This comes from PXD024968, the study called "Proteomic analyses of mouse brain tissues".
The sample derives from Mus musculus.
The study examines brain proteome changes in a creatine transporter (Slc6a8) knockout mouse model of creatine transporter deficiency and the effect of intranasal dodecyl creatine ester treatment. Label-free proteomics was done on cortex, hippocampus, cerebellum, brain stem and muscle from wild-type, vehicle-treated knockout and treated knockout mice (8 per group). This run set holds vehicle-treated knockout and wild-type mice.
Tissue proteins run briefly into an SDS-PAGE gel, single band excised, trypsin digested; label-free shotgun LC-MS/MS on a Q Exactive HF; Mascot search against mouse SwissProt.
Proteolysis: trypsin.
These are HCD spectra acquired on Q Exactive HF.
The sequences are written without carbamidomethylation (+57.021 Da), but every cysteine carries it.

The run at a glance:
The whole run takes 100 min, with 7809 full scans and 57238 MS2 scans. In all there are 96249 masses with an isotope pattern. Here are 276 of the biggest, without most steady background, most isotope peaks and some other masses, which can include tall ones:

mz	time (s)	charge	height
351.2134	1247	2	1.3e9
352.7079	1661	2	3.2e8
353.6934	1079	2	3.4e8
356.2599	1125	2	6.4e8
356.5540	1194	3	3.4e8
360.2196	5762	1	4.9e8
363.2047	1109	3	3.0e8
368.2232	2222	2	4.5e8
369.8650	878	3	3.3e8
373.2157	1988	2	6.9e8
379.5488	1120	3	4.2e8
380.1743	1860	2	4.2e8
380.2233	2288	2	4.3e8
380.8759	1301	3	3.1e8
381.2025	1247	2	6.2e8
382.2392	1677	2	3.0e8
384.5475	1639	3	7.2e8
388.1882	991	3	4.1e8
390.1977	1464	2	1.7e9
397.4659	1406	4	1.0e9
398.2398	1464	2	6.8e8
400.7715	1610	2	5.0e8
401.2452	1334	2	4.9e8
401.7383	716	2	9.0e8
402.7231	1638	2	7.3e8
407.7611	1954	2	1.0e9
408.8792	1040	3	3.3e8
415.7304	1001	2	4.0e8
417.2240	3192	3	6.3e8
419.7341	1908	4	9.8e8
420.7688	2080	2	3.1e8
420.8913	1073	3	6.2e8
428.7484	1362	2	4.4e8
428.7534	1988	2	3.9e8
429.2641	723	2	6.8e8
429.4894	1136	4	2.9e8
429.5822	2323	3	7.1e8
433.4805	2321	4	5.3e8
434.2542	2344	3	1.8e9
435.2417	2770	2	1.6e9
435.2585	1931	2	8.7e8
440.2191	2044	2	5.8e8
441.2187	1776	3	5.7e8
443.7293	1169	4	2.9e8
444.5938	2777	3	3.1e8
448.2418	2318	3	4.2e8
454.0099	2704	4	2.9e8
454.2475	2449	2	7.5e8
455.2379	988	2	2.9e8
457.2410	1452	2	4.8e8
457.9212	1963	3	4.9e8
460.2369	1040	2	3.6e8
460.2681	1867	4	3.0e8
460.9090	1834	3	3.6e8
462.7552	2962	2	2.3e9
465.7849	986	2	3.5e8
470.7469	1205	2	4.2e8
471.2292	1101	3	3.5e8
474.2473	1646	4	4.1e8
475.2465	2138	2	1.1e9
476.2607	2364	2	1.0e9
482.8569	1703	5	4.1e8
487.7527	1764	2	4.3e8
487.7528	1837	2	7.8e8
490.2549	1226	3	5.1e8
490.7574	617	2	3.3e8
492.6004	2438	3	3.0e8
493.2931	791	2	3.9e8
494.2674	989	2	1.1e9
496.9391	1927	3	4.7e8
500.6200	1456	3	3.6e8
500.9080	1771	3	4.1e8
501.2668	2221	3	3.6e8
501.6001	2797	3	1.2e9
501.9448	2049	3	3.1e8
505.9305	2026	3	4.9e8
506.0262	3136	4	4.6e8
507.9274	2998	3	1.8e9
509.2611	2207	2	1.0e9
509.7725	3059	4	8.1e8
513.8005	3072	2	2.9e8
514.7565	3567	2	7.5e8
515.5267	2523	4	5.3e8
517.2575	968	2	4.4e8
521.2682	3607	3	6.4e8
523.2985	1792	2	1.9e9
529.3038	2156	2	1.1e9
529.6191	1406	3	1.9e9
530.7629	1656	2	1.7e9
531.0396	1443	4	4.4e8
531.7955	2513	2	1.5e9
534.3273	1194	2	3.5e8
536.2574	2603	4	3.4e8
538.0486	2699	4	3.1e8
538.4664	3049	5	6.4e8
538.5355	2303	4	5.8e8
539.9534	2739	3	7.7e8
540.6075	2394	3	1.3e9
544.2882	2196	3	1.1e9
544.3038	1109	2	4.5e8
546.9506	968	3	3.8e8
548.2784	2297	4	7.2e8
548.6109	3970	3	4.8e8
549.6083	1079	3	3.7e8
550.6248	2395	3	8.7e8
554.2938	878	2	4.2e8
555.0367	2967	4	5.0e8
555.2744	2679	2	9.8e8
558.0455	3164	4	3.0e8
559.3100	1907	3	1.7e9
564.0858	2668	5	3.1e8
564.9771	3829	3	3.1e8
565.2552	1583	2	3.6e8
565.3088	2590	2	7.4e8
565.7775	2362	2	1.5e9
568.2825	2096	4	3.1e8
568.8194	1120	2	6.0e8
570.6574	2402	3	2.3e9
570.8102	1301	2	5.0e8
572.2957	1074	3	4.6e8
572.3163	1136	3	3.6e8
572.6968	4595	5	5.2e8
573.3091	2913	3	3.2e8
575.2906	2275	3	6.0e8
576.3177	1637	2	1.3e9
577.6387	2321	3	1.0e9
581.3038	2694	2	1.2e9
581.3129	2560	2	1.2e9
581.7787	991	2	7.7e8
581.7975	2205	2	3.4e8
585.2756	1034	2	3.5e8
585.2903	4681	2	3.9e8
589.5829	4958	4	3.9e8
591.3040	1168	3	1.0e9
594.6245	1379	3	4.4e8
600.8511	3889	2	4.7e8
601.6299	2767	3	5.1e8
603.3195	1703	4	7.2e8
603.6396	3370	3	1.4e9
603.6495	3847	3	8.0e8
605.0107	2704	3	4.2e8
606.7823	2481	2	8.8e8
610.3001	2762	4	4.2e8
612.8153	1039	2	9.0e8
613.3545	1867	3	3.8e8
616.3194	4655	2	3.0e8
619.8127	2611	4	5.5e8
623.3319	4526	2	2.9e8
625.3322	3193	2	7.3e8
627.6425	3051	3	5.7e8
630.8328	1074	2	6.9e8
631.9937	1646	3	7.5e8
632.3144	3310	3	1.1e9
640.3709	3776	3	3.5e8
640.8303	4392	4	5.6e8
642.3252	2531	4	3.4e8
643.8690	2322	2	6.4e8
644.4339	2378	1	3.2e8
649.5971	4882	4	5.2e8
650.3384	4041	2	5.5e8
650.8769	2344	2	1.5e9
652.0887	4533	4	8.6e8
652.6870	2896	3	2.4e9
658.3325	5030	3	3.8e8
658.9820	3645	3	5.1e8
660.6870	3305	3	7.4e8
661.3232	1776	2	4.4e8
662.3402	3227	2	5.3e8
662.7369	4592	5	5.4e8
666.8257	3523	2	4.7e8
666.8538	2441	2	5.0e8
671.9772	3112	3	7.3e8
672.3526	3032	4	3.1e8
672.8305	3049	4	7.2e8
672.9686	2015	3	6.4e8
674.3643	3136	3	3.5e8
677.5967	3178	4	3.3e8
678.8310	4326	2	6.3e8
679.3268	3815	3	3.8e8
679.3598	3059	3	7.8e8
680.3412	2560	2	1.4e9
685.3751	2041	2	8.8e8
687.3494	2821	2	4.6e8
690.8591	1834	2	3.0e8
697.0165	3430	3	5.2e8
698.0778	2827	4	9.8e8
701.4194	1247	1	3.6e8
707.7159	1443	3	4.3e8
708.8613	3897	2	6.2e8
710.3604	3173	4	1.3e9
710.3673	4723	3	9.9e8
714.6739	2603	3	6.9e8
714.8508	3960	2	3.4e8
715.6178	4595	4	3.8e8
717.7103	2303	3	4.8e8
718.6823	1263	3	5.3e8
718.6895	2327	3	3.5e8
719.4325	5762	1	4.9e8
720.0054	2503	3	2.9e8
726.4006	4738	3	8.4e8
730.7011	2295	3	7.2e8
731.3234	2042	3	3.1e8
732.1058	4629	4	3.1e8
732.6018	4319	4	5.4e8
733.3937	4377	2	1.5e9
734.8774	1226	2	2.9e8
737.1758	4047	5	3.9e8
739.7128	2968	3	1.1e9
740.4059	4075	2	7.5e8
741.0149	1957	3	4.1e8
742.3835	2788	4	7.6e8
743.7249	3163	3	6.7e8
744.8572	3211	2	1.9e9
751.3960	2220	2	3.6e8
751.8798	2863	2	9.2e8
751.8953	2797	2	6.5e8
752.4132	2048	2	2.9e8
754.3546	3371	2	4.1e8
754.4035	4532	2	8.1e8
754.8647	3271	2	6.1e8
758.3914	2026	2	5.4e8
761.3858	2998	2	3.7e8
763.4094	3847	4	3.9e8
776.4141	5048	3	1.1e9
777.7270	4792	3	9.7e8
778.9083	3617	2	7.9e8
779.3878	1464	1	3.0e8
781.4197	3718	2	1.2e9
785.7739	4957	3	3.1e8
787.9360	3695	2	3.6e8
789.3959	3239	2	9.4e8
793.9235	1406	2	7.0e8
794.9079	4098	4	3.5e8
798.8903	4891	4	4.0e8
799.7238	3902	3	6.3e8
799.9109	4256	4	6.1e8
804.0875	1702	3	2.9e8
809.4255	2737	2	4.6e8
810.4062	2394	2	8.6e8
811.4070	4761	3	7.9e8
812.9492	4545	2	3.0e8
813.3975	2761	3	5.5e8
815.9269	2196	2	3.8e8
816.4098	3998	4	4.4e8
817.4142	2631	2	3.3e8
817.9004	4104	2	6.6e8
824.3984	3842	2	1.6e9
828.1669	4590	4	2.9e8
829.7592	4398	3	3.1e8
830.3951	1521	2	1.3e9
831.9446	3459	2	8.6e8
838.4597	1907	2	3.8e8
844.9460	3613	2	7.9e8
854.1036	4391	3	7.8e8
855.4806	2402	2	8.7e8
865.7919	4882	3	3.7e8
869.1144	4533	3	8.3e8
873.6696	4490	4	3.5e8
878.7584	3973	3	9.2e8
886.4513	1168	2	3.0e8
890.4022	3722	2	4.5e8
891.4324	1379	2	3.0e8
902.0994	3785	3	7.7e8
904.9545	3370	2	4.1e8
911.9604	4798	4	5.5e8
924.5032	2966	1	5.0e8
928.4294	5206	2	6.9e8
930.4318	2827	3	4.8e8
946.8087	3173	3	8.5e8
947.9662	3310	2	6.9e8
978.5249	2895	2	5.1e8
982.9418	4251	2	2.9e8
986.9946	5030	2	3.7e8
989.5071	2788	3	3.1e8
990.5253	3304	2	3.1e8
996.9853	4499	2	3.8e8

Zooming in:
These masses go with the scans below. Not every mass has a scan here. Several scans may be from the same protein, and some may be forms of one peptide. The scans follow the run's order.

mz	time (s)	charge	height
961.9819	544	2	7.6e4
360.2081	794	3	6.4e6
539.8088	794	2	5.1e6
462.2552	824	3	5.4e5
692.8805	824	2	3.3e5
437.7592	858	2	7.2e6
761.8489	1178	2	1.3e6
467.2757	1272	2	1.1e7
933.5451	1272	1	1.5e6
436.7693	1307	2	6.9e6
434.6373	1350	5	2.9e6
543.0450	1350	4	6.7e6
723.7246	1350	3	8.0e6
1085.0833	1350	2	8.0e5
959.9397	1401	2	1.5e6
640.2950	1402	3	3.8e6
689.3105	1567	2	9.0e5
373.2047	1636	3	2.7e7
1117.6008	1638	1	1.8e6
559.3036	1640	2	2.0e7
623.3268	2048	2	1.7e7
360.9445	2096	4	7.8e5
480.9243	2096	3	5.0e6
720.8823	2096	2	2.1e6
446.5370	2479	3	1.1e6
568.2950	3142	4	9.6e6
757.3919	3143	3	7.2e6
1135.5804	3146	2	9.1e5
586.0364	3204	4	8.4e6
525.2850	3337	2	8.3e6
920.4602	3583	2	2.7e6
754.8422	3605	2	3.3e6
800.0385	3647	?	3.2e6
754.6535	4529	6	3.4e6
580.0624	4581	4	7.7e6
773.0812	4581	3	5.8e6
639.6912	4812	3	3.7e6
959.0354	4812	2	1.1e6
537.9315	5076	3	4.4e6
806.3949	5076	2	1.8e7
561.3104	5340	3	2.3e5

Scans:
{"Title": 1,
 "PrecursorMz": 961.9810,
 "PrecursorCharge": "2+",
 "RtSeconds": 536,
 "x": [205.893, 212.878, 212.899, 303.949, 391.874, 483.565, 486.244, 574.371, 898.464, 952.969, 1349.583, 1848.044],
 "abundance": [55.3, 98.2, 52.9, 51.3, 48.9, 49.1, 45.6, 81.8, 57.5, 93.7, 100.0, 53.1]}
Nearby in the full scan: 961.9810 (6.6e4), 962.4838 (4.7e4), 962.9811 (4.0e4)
Best candidate: none found

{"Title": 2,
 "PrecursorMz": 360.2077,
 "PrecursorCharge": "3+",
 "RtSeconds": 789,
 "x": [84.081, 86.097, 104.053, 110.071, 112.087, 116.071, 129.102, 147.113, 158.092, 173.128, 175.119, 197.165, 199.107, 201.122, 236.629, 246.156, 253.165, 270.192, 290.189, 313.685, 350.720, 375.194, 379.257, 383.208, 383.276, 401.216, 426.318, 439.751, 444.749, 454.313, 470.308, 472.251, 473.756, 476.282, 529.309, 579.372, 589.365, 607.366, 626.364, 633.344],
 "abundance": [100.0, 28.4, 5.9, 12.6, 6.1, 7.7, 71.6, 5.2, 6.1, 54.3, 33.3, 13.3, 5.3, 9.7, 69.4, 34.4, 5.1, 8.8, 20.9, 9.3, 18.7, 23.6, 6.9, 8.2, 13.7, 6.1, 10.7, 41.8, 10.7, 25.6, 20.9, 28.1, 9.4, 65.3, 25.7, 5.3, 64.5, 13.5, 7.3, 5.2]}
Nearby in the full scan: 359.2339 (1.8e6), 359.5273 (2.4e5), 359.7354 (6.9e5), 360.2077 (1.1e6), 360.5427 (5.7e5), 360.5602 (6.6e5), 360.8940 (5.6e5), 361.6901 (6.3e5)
Best candidate: SLLRHPEAR (confident, 99%)
From: 2-oxoglutarate dehydrogenase complex component E1 (Ogdh, Q60597)
Ions assigned:
m/z 236.629: y4²⁺
m/z 173.128: a2
m/z 439.751: y7²⁺
m/z 246.156: y2
m/z 175.119: y1
m/z 86.097: immonium L/I
m/z 472.251: y4
m/z 375.194: y3
m/z 470.308: b4
m/z 383.276: internal LLR
m/z 607.366: b5
m/z 110.071: immonium H
m/z 201.122: b2
m/z 270.192: internal LR
m/z 383.208: y6²⁺
m/z 158.092: y1-NH3
m/z 112.087: immonium R-NH3
m/z 579.372: a5

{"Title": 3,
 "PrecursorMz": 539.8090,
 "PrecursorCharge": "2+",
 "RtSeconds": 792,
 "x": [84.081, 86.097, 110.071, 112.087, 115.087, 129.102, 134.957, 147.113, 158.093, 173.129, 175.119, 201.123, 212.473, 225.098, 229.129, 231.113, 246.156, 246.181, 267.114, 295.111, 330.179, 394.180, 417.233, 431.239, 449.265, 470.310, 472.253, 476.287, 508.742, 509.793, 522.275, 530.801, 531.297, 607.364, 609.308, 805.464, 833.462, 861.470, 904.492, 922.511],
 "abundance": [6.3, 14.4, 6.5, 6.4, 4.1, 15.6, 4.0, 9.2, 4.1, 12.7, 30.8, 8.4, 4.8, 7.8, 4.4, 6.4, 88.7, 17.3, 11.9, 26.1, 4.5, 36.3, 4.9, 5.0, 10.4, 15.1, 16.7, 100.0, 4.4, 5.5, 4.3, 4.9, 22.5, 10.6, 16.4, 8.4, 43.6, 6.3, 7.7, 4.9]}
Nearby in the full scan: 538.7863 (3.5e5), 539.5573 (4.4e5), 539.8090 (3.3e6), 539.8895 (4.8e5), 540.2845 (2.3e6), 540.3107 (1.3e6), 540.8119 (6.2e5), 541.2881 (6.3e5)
Same neutral mass as scan 2, at another charge and at about the same time. Recurring here: that scan's b2, b4, b5, y1, y2 and y4.
Best candidate: SLLRHPEAR (confident, 99%)
From: 2-oxoglutarate dehydrogenase complex component E1 (Ogdh, Q60597)
Ions assigned:
m/z 246.156: y2
m/z 833.462: b7
m/z 175.119: y1
m/z 531.297: parent-NH3²⁺
m/z 472.253: y4
m/z 609.308: y5
m/z 470.310: b4
m/z 86.097: immonium L/I
m/z 173.129: a2
m/z 607.364: b5
m/z 201.123: b2
m/z 805.464: a7
m/z 904.492: b8
m/z 110.071: immonium H
m/z 112.087: immonium R-NH3
m/z 861.470: y7-NH3
m/z 431.239: y7-NH3²⁺
m/z 530.801: parent-H2O²⁺
m/z 417.233: b7²⁺
m/z 229.129: y2-NH3
m/z 158.093: y1-NH3

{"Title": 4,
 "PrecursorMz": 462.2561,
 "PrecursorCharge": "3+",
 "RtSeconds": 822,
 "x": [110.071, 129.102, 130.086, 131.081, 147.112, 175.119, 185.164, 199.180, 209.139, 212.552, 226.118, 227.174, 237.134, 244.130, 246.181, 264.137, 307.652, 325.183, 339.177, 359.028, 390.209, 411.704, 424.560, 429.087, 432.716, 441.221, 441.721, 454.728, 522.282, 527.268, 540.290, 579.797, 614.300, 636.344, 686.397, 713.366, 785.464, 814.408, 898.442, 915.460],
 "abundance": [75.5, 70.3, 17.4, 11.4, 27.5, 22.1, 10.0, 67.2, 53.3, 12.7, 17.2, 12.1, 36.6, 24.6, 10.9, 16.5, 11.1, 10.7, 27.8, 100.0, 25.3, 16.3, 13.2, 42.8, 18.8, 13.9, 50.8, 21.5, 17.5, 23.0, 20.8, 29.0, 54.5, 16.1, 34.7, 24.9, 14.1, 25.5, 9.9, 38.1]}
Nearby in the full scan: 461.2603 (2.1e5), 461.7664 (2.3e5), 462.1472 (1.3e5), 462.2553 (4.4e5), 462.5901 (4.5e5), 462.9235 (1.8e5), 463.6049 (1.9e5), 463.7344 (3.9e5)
Best candidate: LLDKTTVSHNTR (confident, 99%)
From: NADH-cytochrome b5 reductase 1 (Cyb5r1, Q9DB73)
Ions assigned:
m/z 110.071: immonium H
m/z 199.180: a2
m/z 614.300: y5
m/z 915.460: y8
m/z 579.797: y10²⁺
m/z 814.408: y7
m/z 390.209: y3
m/z 713.366: y6
m/z 244.130: internal DK
m/z 527.268: y4
m/z 175.119: y1
m/z 522.282: y9²⁺
m/z 264.137: y4²⁺
m/z 636.344: y11²⁺
m/z 424.560: y11³⁺
m/z 227.174: b2
m/z 307.652: y5²⁺
m/z 898.442: y8-NH3

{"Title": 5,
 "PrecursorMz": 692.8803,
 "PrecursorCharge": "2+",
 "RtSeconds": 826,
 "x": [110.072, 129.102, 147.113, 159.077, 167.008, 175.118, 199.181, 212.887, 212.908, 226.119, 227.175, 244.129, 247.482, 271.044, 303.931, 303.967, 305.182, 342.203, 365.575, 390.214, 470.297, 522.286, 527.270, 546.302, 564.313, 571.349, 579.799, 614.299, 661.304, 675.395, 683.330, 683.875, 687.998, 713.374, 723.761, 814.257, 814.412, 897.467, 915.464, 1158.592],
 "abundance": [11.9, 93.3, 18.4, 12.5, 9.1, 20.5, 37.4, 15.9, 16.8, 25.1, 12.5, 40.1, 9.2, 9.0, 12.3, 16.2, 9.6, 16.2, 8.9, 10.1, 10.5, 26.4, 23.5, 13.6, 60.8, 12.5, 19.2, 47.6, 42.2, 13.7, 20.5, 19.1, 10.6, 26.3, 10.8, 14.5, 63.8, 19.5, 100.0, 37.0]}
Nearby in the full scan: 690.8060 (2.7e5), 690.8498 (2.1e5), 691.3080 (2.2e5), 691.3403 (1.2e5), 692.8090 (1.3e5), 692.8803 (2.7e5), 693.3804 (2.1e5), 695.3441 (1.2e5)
Same neutral mass as scan 4, in a different charge state and at about the same time. Recurring here: that scan's y3, y4, y5, y6, y7, y8, y9²⁺ and y10²⁺.
Best candidate: LLDKTTVSHNTR (confident, 99%)
From: NADH-cytochrome b5 reductase 1 (Cyb5r1, Q9DB73)
Ions assigned:
m/z 915.464: y8
m/z 814.412: y7
m/z 614.299: y5
m/z 244.129: internal DK
m/z 199.181: a2
m/z 1158.592: y10
m/z 522.286: y9²⁺
m/z 713.374: y6
m/z 527.270: y4
m/z 175.118: y1
m/z 897.467: y8-H2O
m/z 579.799: y10²⁺
m/z 683.875: parent-H2O²⁺
m/z 342.203: b3
m/z 546.302: b10-H2O²⁺
m/z 571.349: b5
m/z 227.175: b2
m/z 110.072: immonium H
m/z 470.297: b4
m/z 390.214: y3

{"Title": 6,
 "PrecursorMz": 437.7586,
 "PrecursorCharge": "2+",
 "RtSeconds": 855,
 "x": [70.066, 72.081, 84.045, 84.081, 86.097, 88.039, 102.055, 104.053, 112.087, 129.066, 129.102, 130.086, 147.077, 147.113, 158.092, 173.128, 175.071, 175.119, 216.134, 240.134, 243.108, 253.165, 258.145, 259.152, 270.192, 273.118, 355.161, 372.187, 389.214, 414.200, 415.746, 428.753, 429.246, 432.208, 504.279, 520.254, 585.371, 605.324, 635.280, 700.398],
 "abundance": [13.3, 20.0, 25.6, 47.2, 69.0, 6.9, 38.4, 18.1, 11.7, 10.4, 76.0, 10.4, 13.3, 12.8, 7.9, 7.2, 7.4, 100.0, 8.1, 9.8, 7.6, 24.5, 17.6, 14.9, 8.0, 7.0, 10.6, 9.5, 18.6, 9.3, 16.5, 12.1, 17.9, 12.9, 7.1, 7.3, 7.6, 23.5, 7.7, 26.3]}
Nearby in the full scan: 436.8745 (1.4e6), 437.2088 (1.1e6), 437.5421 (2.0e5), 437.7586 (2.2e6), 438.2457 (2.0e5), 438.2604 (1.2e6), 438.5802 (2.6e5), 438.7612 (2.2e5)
Best candidate: LRTTIDR (confident, 99%)
From: 2-oxoglutarate dehydrogenase complex component E1 (Ogdh, Q60597)
Ions assigned:
m/z 175.119: y1
m/z 86.097: immonium L/I
m/z 700.398: b6
m/z 253.165: b2-NH3
m/z 605.324: y5
m/z 429.246: parent-NH3²⁺
m/z 428.753: parent-H2O²⁺
m/z 112.087: immonium R-NH3
m/z 270.192: b2
m/z 158.092: y1-NH3
m/z 585.371: b5
m/z 504.279: y4
m/z 273.118: y2-NH3
m/z 88.039: immonium D
Likely co-fragmented peptide: SSKELEDMNQK (3+), giving y1 147.113, b2 175.071, y3 389.214, b4 432.208, y4 520.254, y5 635.280

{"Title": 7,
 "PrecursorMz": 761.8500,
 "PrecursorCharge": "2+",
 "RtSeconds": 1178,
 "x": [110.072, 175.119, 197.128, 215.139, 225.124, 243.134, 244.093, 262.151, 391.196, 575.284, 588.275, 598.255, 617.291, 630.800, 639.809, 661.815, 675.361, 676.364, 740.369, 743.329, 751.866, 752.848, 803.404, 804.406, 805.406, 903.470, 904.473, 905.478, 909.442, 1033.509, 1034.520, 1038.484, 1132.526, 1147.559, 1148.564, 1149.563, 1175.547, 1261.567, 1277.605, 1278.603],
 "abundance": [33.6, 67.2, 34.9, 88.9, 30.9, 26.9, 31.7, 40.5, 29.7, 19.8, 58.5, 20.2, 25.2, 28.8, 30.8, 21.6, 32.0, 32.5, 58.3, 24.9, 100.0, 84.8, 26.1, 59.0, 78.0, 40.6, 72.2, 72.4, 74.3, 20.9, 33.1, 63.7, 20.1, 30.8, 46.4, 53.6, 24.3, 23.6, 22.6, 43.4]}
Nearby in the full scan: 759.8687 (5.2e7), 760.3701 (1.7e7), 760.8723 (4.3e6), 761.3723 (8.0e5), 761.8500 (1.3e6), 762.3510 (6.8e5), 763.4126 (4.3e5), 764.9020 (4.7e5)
Best candidate: EAFHEFQKDESR (confident, 99%)
From: Phosphorylase b kinase regulatory subunit beta (Phkb, Q7TSH2)
Ions assigned:
m/z 752.848: parent-H2O²⁺
m/z 909.442: y7
m/z 175.119: y1
m/z 1038.484: y8
m/z 588.275: y9²⁺
m/z 262.151: y2
m/z 110.072: immonium H
m/z 391.196: y3
m/z 617.291: y5-NH3
m/z 743.329: b6-H2O
m/z 1175.547: y9
m/z 1261.567: b10
m/z 661.815: y10²⁺
m/z 1132.526: b9

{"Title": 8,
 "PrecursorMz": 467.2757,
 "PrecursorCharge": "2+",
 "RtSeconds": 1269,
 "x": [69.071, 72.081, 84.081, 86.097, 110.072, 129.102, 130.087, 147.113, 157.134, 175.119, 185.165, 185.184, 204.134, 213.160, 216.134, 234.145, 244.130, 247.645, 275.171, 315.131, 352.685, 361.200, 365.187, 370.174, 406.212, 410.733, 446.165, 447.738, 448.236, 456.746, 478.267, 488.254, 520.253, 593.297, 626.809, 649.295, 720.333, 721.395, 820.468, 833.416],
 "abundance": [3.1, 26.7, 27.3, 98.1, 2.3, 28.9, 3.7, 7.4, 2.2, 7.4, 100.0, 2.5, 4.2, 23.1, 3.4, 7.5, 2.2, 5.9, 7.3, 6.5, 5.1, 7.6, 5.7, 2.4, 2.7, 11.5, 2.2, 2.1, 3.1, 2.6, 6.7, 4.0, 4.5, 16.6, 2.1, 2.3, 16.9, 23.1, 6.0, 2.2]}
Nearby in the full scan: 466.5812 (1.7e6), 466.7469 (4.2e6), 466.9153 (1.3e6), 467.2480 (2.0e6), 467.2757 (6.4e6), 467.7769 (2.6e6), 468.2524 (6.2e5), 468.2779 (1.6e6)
Best candidate: IVKDLMSK (confident, 99%)
From: Phosphoglycerate kinase 1 (Pgk1, P09411)
Ions assigned:
m/z 185.165: a2
m/z 86.097: immonium L/I
m/z 129.102: y1-H2O
m/z 84.081: immonium K-NH3
m/z 72.081: immonium V
m/z 721.395: y6
m/z 213.160: b2
m/z 593.297: y5
m/z 410.733: y7²⁺
m/z 361.200: y6²⁺
m/z 234.145: y2
m/z 147.113: y1
m/z 478.267: y4
m/z 820.468: y7
m/z 365.187: y3
m/z 352.685: y6-NH3²⁺
m/z 488.254: internal KDLM
m/z 130.087: y1-NH3
m/z 216.134: y2-H2O
m/z 244.130: internal KD
Likely co-fragmented peptide: VIAENMAGK (2+), giving y2 204.134, y3 275.171, y4 406.212, y5 520.253, y6 649.295, y7 720.333, y8 833.416

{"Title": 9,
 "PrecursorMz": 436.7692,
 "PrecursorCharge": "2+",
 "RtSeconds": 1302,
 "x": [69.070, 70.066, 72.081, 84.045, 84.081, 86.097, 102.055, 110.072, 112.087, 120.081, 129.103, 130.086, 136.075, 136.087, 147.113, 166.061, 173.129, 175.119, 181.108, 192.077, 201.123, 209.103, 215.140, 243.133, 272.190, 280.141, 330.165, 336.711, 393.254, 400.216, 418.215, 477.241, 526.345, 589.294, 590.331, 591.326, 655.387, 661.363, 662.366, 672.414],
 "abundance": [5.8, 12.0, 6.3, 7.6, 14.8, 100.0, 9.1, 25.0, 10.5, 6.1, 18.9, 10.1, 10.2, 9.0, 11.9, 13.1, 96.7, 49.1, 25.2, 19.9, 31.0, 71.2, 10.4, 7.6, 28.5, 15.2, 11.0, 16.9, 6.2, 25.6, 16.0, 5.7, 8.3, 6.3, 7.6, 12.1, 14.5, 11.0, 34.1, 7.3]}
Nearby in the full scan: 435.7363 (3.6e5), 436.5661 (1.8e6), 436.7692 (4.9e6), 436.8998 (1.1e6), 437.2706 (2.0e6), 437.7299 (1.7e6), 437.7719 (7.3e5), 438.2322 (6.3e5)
Best candidate: SIEVLRR (confident, 98%)
From: NADH dehydrogenase [ubiquinone] 1 alpha subcomplex subunit 9, mitochondrial (Ndufa9, Q9DC69) (or a close relative)
Ions assigned:
m/z 86.097: immonium L/I
m/z 173.129: a2
m/z 175.119: y1
m/z 201.123: b2
m/z 272.190: y4²⁺
m/z 336.711: y5²⁺
m/z 655.387: y5-NH3
m/z 330.165: b3
m/z 112.087: immonium R-NH3
m/z 215.140: internal IE-CO
m/z 102.055: immonium E
m/z 526.345: y4-NH3
m/z 243.133: internal IE
m/z 84.045: immonium E-H2O
m/z 672.414: y5
m/z 72.081: immonium V
m/z 393.254: y6²⁺

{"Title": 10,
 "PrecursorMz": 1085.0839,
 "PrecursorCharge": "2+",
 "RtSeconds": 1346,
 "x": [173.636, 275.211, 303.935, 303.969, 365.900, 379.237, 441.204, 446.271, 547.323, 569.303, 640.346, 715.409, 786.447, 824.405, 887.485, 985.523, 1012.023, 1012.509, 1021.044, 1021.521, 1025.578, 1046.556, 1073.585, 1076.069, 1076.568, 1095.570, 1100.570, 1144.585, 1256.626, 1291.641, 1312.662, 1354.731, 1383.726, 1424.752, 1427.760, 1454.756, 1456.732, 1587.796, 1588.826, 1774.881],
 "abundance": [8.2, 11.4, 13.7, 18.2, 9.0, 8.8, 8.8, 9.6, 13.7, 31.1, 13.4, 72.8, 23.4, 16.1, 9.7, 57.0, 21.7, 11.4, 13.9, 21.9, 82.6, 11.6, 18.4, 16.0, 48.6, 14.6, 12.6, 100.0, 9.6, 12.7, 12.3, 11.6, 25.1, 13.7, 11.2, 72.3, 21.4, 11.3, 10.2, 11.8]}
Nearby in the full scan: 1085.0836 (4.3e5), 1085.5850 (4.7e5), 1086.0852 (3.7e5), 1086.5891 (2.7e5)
Best candidate: AKPVWYAGRDPAAAPATGNKK (confident, 99%)
From: 2-oxoglutarate dehydrogenase complex component E1 (Ogdh, Q60597)
Ions assigned:
m/z 1144.585: b10
m/z 1025.578: y11
m/z 715.409: y7
m/z 1454.756: b14
m/z 985.523: y19²⁺
m/z 1076.568: parent-NH3²⁺
m/z 569.303: internal PATGNK
m/z 1383.726: b13
m/z 786.447: y8
m/z 1012.023: b20²⁺
m/z 1076.069: parent-H2O²⁺
m/z 1424.752: y15
m/z 547.323: y5
m/z 640.346: y13-NH3²⁺
m/z 1312.662: b12
m/z 275.211: y2
m/z 1587.796: y16
m/z 446.271: y4
m/z 379.237: b4-NH3

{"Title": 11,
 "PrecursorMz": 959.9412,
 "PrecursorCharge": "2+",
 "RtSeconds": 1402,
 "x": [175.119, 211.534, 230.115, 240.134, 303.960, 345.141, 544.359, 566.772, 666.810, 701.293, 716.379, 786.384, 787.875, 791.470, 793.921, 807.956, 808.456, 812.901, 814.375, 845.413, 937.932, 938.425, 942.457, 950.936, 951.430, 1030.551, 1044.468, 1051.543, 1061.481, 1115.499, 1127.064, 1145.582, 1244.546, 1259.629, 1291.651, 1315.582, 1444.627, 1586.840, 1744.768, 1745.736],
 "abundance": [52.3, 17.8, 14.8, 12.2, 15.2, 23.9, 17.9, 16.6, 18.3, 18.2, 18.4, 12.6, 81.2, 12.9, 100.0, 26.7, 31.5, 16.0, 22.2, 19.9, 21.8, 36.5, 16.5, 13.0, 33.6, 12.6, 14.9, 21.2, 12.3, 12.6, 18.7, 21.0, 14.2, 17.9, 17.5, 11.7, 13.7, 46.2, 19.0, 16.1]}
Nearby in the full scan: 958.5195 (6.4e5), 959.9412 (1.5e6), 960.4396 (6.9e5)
Best candidate: TQDIEAEASEERQQER (confident, 99%)
From: Isoform 2 of Sarcalumenin (Srl, Q7TQ48-1)
Ions assigned:
m/z 787.875: y13²⁺
m/z 175.119: y1
m/z 951.430: parent-NH3²⁺
m/z 345.141: b3
m/z 845.413: y6
m/z 1744.768: b15
m/z 716.379: y5
m/z 666.810: y11²⁺
m/z 566.772: y9²⁺
m/z 1044.468: y8-NH3
m/z 230.115: b2
m/z 1244.546: y10-NH3
m/z 1444.627: y12-NH3
m/z 950.936: parent-H2O²⁺
m/z 1115.499: y9-NH3
m/z 1315.582: y11-NH3

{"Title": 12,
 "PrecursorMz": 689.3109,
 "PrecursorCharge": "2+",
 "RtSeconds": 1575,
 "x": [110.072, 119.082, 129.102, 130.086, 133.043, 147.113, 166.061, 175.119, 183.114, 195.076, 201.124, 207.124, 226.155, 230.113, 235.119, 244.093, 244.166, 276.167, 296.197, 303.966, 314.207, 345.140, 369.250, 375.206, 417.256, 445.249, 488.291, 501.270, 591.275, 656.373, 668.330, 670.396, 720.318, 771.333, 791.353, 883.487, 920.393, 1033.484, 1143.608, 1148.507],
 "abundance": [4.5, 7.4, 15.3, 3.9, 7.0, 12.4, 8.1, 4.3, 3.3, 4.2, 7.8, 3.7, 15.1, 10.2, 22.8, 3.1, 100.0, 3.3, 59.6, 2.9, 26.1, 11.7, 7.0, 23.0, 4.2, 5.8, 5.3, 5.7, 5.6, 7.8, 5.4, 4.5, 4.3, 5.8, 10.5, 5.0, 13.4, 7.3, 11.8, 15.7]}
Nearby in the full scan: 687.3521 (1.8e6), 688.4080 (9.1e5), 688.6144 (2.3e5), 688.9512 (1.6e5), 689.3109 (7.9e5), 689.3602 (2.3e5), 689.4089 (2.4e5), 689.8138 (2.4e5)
Relative to scan 11, the neutral mass is about 541.26 Da lighter. Shared peaks include scan 11's b2, b3 and y1.
Best candidate: TQDIEAEASEER (confident, 99%)
From: Isoform 2 of Sarcalumenin (Srl, Q7TQ48-1)
Ions assigned:
m/z 1148.507: y10
m/z 920.393: y8
m/z 345.140: b3
m/z 791.353: y7
m/z 230.113: b2
m/z 1033.484: y9
m/z 591.275: y5
m/z 720.318: y6
m/z 175.119: y1

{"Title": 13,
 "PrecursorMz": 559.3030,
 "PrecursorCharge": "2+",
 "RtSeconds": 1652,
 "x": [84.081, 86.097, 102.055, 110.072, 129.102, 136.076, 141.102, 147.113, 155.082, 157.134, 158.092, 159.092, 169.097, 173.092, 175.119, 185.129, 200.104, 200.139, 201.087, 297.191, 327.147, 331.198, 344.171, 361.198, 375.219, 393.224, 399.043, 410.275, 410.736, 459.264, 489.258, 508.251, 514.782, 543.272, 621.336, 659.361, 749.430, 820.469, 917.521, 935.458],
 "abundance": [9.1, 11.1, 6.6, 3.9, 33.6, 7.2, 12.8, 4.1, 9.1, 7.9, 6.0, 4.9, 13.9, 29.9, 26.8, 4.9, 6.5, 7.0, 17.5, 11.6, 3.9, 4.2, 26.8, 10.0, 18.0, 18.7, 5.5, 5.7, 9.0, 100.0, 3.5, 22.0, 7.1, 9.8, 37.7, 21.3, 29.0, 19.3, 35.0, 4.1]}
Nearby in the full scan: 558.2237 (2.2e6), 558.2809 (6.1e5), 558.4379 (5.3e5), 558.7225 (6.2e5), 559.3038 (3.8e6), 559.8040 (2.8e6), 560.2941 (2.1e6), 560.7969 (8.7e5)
Best candidate: AEPAKIDAFR (confident, 99%)
From: Phosphoglycerate kinase 1 (Pgk1, P09411)
Ions assigned:
m/z 459.264: y8²⁺
m/z 621.336: y5
m/z 917.521: y8
m/z 173.092: a2
m/z 749.430: y6
m/z 175.119: y1
m/z 508.251: y4
m/z 820.469: y7
m/z 393.224: y3
m/z 375.219: y6²⁺
m/z 201.087: b2
m/z 169.097: internal PA
m/z 141.102: internal PA-CO
m/z 297.191: internal PAK
m/z 86.097: immonium L/I
m/z 84.081: immonium K-NH3
m/z 410.736: y7²⁺
m/z 514.782: y9-H2O²⁺
m/z 200.139: internal AK
m/z 102.055: immonium E
m/z 158.092: y1-NH3
m/z 410.275: internal PAKI

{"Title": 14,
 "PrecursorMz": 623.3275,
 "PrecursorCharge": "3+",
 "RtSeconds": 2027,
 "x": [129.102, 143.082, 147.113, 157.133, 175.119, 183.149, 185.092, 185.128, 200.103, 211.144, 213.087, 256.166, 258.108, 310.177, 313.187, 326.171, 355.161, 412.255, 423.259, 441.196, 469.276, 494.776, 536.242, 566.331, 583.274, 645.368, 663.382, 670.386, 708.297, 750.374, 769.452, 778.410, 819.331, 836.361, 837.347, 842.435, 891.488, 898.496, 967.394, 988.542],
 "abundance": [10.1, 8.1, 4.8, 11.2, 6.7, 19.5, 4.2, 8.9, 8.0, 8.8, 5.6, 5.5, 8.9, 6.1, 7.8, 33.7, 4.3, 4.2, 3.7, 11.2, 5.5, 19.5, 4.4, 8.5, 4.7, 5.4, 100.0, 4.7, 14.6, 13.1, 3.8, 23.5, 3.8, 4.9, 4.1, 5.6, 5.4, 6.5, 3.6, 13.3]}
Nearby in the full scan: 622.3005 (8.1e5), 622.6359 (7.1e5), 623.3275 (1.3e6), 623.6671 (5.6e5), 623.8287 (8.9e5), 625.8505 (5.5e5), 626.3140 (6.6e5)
Best candidate: ALALGGTCTGEHGIGLGKR (possible, 60%); else other (possible, 40%)
From: Probable D-lactate dehydrogenase, mitochondrial (Ldhd, Q7TNG8), if the peptide is right
Ions assigned:
m/z 750.374: y15²⁺
m/z 157.133: a2
m/z 185.128: b2
m/z 566.331: b7-H2O
m/z 175.119: y1
m/z 842.435: y17²⁺
m/z 256.166: b3
Likely co-fragmented peptide: AADPIDPPGPPAK (2+), giving b2 143.082, y1 147.113, b3 258.108, b4 355.161, y4 412.255, y5 469.276, b6 583.274, y7 663.382, y8 778.410, y10 988.542

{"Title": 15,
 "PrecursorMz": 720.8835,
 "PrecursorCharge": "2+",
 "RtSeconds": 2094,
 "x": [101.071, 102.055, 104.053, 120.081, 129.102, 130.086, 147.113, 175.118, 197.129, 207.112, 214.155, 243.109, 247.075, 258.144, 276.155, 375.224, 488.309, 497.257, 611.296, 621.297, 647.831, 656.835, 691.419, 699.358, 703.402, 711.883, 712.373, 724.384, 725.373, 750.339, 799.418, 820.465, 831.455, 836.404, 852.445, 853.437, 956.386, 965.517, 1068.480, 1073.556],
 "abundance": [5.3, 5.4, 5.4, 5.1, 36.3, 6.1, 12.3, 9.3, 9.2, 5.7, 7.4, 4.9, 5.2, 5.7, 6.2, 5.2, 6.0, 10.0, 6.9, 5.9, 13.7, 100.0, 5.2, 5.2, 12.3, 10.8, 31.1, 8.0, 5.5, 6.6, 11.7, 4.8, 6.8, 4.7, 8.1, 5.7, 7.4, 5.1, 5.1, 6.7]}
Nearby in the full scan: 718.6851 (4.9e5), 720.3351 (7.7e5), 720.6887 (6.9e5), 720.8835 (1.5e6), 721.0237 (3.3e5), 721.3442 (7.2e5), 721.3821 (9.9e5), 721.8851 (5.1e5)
Best candidate: STRFEEFLQRK (probable, 90%)
From: 2-oxoglutarate dehydrogenase complex component E1 (Ogdh, Q60597)
Ions assigned:
m/z 129.102: y1-H2O
m/z 712.373: parent-NH3²⁺
m/z 647.831: b10²⁺
m/z 147.113: y1
m/z 711.883: parent-H2O²⁺
m/z 750.339: b6
m/z 130.086: y1-NH3
m/z 621.297: b5
m/z 102.055: immonium E
m/z 101.071: immonium Q
m/z 691.419: y5
m/z 120.081: immonium F
m/z 820.465: y6
Likely co-fragmented peptide: KMEGDLNEM(ox)EIQLNHANR (3+), giving y1 175.118, y4 497.257, y5 611.296, y6 724.384, y7 852.445

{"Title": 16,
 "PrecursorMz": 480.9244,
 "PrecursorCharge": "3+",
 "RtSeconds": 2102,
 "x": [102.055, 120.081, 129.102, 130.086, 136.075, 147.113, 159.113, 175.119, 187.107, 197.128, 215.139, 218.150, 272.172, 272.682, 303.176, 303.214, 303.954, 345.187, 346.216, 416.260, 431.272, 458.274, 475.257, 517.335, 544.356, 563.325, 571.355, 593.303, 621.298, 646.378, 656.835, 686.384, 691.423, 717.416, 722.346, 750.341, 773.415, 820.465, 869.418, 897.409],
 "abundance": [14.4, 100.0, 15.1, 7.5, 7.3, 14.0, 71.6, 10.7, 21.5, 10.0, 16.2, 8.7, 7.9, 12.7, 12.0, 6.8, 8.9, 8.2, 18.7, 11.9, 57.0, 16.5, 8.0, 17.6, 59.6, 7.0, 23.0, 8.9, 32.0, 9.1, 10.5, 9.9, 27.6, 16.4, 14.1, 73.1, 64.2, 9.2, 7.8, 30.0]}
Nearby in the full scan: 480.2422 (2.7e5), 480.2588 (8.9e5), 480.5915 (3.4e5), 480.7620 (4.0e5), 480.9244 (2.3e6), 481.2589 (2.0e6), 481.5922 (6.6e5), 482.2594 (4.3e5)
The same neutral mass as scan 15, at another charge and at about the same time. Recurring here: scan 15's b5, b6, y1, y5 and y6.
Best candidate: STRFEEFLQRK (confident, 99%)
From: 2-oxoglutarate dehydrogenase complex component E1 (Ogdh, Q60597)
Ions assigned:
m/z 120.081: immonium F
m/z 750.341: b6
m/z 544.356: y4
m/z 431.272: y3
m/z 621.298: b5
m/z 897.409: b7
m/z 691.423: y5
m/z 346.216: y5²⁺
m/z 129.102: y1-H2O
m/z 102.055: immonium E
m/z 722.346: a6
m/z 147.113: y1
m/z 272.682: y4²⁺
m/z 820.465: y6
m/z 593.303: a5
m/z 345.187: b3
m/z 475.257: y7²⁺
m/z 869.418: a7
m/z 130.086: y1-NH3
m/z 303.214: y2

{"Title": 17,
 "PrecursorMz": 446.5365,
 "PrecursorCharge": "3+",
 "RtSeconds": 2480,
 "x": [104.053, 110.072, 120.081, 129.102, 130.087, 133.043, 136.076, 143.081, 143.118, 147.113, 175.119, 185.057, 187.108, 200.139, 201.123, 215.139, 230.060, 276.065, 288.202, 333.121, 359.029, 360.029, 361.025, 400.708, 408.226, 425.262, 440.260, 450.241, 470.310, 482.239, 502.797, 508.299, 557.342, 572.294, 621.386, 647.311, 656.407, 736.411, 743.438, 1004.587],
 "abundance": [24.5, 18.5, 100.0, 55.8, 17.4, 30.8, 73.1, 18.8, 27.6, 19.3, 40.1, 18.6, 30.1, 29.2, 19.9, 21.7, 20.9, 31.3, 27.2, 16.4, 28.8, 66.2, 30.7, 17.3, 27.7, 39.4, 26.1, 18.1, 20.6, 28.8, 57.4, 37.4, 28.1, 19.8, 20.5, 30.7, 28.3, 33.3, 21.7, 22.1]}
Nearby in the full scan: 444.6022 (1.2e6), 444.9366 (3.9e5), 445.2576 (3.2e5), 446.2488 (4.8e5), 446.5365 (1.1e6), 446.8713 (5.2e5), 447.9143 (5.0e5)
Best candidate: CDVYDIM(ox)HLR (confident, 99%)
From: NADH dehydrogenase [ubiquinone] 1 alpha subcomplex subunit 9, mitochondrial (Ndufa9, Q9DC69)
Ions assigned:
m/z 136.076: immonium Y
m/z 175.119: y1
m/z 425.262: y3
m/z 508.299: y4-CH4SO
m/z 736.411: y6-CH4SO
m/z 276.065: b2
m/z 133.043: a1
m/z 482.239: y7²⁺
m/z 288.202: y2
m/z 104.053: immonium M
m/z 621.386: y5-CH4SO
m/z 572.294: y4
m/z 110.072: immonium H
m/z 450.241: y7-CH4SO²⁺
m/z 400.708: y6²⁺
Likely co-fragmented peptide: FSVSPVVR (2+), giving y4 470.310, y5 557.342, y6 656.407, y7 743.438

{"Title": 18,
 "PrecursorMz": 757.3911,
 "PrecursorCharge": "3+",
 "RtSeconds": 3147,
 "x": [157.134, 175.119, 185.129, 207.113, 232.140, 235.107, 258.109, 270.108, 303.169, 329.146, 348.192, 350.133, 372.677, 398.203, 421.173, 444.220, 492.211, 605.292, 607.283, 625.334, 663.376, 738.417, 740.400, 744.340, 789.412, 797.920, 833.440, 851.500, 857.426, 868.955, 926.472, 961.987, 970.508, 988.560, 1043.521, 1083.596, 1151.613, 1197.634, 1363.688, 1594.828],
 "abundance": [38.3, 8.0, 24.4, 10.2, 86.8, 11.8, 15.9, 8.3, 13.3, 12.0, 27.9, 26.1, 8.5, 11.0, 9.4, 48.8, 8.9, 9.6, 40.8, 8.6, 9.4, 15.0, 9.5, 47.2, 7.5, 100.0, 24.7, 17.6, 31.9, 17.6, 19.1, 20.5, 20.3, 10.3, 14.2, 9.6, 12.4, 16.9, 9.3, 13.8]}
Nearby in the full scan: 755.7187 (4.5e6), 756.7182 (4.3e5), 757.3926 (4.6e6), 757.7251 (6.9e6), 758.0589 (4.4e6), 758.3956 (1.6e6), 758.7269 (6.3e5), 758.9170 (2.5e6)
Best candidate: ALYADAAPGDKNLLLHYPDGR (confident, 99%)
From: Isoform 2 of Sarcalumenin (Srl, Q7TQ48-1)
Ions assigned:
m/z 797.920: y14²⁺
m/z 232.140: y2
m/z 444.220: y4
m/z 744.340: y6
m/z 607.283: y5
m/z 157.134: a2
m/z 857.426: y7
m/z 348.192: b3
m/z 350.133: internal YAD
m/z 833.440: y15²⁺
m/z 185.129: b2
m/z 961.987: y18²⁺
m/z 970.508: y8
m/z 926.472: y17²⁺
m/z 868.955: y16²⁺
m/z 1197.634: y10
m/z 258.109: internal ADA
m/z 1043.521: y19²⁺
m/z 1594.828: y14
m/z 329.146: internal ADAA
m/z 235.107: internal YA
m/z 398.203: internal PGDK
m/z 207.113: internal YA-CO
m/z 605.292: b6
m/z 1083.596: y9
m/z 421.173: internal YADA
m/z 663.376: y11²⁺
m/z 625.334: internal PGDKNL
m/z 372.677: y6²⁺
m/z 270.108: internal PGD
m/z 175.119: y1
m/z 789.412: y14-NH3²⁺

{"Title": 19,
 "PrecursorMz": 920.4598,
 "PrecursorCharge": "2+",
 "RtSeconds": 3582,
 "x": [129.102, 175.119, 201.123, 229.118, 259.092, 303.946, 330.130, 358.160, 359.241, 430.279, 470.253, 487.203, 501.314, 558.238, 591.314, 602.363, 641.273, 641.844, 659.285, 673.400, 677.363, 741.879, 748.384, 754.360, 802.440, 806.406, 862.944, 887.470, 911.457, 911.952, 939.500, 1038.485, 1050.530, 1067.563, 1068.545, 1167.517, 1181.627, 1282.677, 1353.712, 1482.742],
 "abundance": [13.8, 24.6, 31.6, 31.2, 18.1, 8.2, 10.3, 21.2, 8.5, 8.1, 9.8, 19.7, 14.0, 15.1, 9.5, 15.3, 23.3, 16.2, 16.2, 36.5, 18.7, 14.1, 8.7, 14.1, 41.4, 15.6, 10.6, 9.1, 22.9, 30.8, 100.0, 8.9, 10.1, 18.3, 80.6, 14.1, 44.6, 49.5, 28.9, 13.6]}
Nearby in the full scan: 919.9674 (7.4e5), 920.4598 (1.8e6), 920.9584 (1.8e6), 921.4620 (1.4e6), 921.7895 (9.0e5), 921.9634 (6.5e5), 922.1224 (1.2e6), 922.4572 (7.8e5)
Best candidate: no peptide assigned

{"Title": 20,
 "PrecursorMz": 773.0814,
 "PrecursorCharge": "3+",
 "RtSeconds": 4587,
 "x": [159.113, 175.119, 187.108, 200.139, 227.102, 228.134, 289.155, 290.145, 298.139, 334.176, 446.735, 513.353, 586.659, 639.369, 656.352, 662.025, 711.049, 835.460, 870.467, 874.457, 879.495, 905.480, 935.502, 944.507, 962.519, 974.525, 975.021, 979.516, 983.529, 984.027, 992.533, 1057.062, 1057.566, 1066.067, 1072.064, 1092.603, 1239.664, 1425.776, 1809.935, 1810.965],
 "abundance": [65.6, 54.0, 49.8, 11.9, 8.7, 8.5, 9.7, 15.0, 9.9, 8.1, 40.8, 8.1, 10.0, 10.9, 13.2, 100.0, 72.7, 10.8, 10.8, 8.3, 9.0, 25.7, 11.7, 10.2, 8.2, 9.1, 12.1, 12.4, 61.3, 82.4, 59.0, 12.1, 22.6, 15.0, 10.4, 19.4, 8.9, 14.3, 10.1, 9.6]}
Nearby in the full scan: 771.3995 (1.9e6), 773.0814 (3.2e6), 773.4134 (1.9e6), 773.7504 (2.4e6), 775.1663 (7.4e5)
Best candidate: SVFPEAIIIRPSDIFGREDR (probable, 90%)
From: NADH dehydrogenase [ubiquinone] 1 alpha subcomplex subunit 9, mitochondrial (Ndufa9, Q9DC69)
Ions assigned:
m/z 662.025: y17³⁺
m/z 984.027: y17-NH3²⁺
m/z 711.049: y18³⁺
m/z 159.113: a2
m/z 983.529: y17-H2O²⁺
m/z 992.533: y17²⁺
m/z 175.119: y1
m/z 187.108: b2
m/z 446.735: y7²⁺
m/z 1057.566: y18-H2O²⁺ isotope
m/z 290.145: y2
m/z 1066.067: y18²⁺
m/z 1425.776: b13
m/z 1057.062: y18-H2O²⁺
m/z 935.502: y16-NH3²⁺
m/z 835.460: y14-NH3²⁺
m/z 1072.064: b19²⁺
m/z 298.139: internal PEA
m/z 227.102: internal PE
m/z 874.457: y7-H2O
m/z 334.176: b3

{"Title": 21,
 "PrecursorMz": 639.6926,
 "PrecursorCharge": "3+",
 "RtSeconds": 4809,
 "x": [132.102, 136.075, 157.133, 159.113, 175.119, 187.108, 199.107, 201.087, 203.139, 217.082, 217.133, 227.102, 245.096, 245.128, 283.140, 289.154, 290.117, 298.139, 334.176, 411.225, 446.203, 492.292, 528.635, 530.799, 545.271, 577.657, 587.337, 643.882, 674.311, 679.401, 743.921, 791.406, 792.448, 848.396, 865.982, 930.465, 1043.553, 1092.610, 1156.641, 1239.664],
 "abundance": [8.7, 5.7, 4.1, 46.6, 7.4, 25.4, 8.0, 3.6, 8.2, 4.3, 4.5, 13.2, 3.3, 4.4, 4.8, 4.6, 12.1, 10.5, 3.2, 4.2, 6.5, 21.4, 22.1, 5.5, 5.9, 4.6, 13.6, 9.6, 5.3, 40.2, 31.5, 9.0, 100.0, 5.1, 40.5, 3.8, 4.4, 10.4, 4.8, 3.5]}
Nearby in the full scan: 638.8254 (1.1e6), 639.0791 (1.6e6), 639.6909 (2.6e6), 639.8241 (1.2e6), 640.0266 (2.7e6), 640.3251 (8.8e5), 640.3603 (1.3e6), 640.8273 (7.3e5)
Compared with scan 20, the neutral mass is about 400.17 Da lighter. The peaks in common include scan 20's b2, b3 and y1. Moved by the same mass, divided by the ion's charge: scan 20's y17²⁺ to 792.448 (y14²⁺ here), y17³⁺ to 528.635 (y14³⁺ here), y18²⁺ to 865.982 (y15²⁺ here), y18³⁺ to 577.657 (y15³⁺ here).
Best candidate: SVFPEAIIIRPSDIFGR (confident, 99%)
From: NADH dehydrogenase [ubiquinone] 1 alpha subcomplex subunit 9, mitochondrial (Ndufa9, Q9DC69)
Ions assigned:
m/z 792.448: y14²⁺
m/z 159.113: a2
m/z 865.982: y15²⁺
m/z 679.401: y12²⁺
m/z 743.921: y13²⁺
m/z 187.108: b2
m/z 528.635: y14³⁺
m/z 492.292: y4
m/z 587.337: y10²⁺
m/z 227.102: internal PE
m/z 298.139: internal PEA
m/z 643.882: y11²⁺
m/z 791.406: y7
m/z 199.107: internal PE-CO
m/z 175.119: y1
m/z 530.799: y9²⁺
m/z 1156.641: y10-NH3
m/z 577.657: y15³⁺
m/z 217.133: internal FP-CO
m/z 245.128: internal FP
m/z 411.225: internal PEAI
m/z 201.087: internal EA
m/z 334.176: b3

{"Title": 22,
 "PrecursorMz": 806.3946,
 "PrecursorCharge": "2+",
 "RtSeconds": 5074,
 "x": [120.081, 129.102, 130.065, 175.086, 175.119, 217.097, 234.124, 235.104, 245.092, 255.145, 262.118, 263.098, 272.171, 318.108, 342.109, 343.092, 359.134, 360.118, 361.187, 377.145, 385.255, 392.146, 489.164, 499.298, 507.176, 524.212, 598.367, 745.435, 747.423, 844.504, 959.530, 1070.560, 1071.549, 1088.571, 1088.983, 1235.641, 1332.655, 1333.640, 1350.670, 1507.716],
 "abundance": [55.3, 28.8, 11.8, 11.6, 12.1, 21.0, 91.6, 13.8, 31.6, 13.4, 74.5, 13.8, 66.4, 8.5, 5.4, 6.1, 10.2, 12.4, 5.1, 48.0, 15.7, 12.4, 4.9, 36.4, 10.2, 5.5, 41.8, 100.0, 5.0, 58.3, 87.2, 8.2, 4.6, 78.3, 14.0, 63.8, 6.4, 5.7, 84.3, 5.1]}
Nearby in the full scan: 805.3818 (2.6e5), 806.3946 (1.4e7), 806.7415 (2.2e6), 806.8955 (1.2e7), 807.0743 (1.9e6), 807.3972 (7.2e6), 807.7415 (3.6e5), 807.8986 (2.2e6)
Best candidate: NFDFEDVFVNIPR (confident, 99%)
From: NADH dehydrogenase [ubiquinone] 1 alpha subcomplex subunit 9, mitochondrial (Ndufa9, Q9DC69)
Ions assigned:
m/z 745.435: y6
m/z 234.124: a2
m/z 959.530: y8
m/z 1350.670: y11
m/z 1088.571: y9
m/z 262.118: b2
m/z 272.171: y2
m/z 1235.641: y10
m/z 844.504: y7
m/z 120.081: immonium F
m/z 377.145: b3
m/z 598.367: y5
m/z 499.298: y4
m/z 245.092: b2-NH3
m/z 385.255: y3
m/z 255.145: y2-NH3
m/z 360.118: b3-NH3
m/z 392.146: internal DFE
m/z 175.119: y1
m/z 507.176: internal DFED
m/z 359.134: b3-H2O
m/z 1070.560: y9-H2O
m/z 1332.655: y11-H2O
m/z 1333.640: y11-NH3
m/z 524.212: b4
m/z 361.187: internal FVN
m/z 1071.549: y9-NH3

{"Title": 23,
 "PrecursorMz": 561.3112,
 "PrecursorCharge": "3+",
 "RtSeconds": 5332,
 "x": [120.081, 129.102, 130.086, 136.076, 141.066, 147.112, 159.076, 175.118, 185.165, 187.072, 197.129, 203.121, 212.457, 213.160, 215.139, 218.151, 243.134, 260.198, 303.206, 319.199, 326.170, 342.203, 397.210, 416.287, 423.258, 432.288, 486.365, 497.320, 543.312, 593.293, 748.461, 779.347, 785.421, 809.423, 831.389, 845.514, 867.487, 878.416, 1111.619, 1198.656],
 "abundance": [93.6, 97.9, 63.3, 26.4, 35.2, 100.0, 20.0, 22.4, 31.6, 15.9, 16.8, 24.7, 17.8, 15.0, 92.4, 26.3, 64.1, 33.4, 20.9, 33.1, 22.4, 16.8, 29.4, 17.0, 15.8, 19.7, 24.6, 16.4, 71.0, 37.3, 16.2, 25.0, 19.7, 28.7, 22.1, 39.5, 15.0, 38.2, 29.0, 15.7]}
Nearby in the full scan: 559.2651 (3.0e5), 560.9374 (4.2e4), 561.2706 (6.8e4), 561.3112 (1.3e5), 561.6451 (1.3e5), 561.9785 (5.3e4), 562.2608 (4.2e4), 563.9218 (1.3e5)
Best candidate: not identified

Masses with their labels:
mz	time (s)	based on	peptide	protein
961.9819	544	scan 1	unknown	-
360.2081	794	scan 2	SLLRHPEAR	Ogdh
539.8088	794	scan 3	SLLRHPEAR	Ogdh
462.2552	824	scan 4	LLDKTTVSHNTR	Cyb5r1
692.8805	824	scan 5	LLDKTTVSHNTR	Cyb5r1
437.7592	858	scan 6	LRTTIDR	Ogdh
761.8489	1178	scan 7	EAFHEFQKDESR	Phkb
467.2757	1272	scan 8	IVKDLMSK	Pgk1
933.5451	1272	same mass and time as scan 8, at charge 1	IVKDLMSK	Pgk1
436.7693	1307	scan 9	SIEVLRR	Ndufa9 (or a close relative)
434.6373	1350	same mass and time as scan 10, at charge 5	AKPVWYAGRDPAAAPATGNKK	Ogdh
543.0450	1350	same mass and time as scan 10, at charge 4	AKPVWYAGRDPAAAPATGNKK	Ogdh
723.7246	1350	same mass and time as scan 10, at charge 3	AKPVWYAGRDPAAAPATGNKK	Ogdh
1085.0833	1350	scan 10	AKPVWYAGRDPAAAPATGNKK	Ogdh
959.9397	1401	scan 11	TQDIEAEASEERQQER	Srl
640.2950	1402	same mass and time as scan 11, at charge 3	TQDIEAEASEERQQER	Srl
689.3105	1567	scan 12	TQDIEAEASEER	Srl
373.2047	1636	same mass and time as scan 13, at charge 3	AEPAKIDAFR	Pgk1
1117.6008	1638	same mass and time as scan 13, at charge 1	AEPAKIDAFR	Pgk1
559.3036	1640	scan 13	AEPAKIDAFR	Pgk1
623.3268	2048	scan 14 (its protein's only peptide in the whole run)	ALALGGTCTGEHGIGLGKR (uncertain)	Ldhd, if the peptide is right (rests on one peptide)
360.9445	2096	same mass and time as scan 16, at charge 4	STRFEEFLQRK	Ogdh
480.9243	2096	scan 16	STRFEEFLQRK	Ogdh
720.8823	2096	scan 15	STRFEEFLQRK	Ogdh
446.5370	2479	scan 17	CDVYDIM(ox)HLR	Ndufa9
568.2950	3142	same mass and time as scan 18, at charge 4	ALYADAAPGDKNLLLHYPDGR	Srl
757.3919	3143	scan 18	ALYADAAPGDKNLLLHYPDGR	Srl
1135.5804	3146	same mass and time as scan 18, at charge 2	ALYADAAPGDKNLLLHYPDGR	Srl
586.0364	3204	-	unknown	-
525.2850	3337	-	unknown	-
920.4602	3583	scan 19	unknown	-
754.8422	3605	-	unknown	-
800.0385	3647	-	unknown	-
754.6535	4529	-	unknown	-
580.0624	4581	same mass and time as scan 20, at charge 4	SVFPEAIIIRPSDIFGREDR	Ndufa9
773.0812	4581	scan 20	SVFPEAIIIRPSDIFGREDR	Ndufa9
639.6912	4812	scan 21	SVFPEAIIIRPSDIFGR	Ndufa9
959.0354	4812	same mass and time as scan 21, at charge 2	SVFPEAIIIRPSDIFGR	Ndufa9
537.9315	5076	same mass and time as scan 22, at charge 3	NFDFEDVFVNIPR	Ndufa9
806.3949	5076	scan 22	NFDFEDVFVNIPR	Ndufa9
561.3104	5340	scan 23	unknown	-

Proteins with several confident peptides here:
- Scans 2, 3, 6, 10, 15 and 16: 4 peptides of 2-oxoglutarate dehydrogenase complex component E1 (Ogdh, Q60597). These scans cover residues 261-271, 861-869 and 973-1000 of its 1023 residues.
- Scans 8 and 13: 2 peptides of Phosphoglycerate kinase 1 (Pgk1, P09411). These scans cover residues 142-151 and 265-272 of its 417 residues.
- Scans 9, 17, 20, 21 and 22: 5 peptides of NADH dehydrogenase [ubiquinone] 1 alpha subcomplex subunit 9, mitochondrial (Ndufa9, Q9DC69). These scans cover residues 86-95, 138-150, 193-212 and 349-355 of its 377 residues. 1 of the peptides could also come from a close relative.
- Scans 11, 12 and 18: 3 peptides of Isoform 2 of Sarcalumenin (Srl, Q7TQ48-1). These scans cover residues 54-74 and 434-449 of its 910 residues.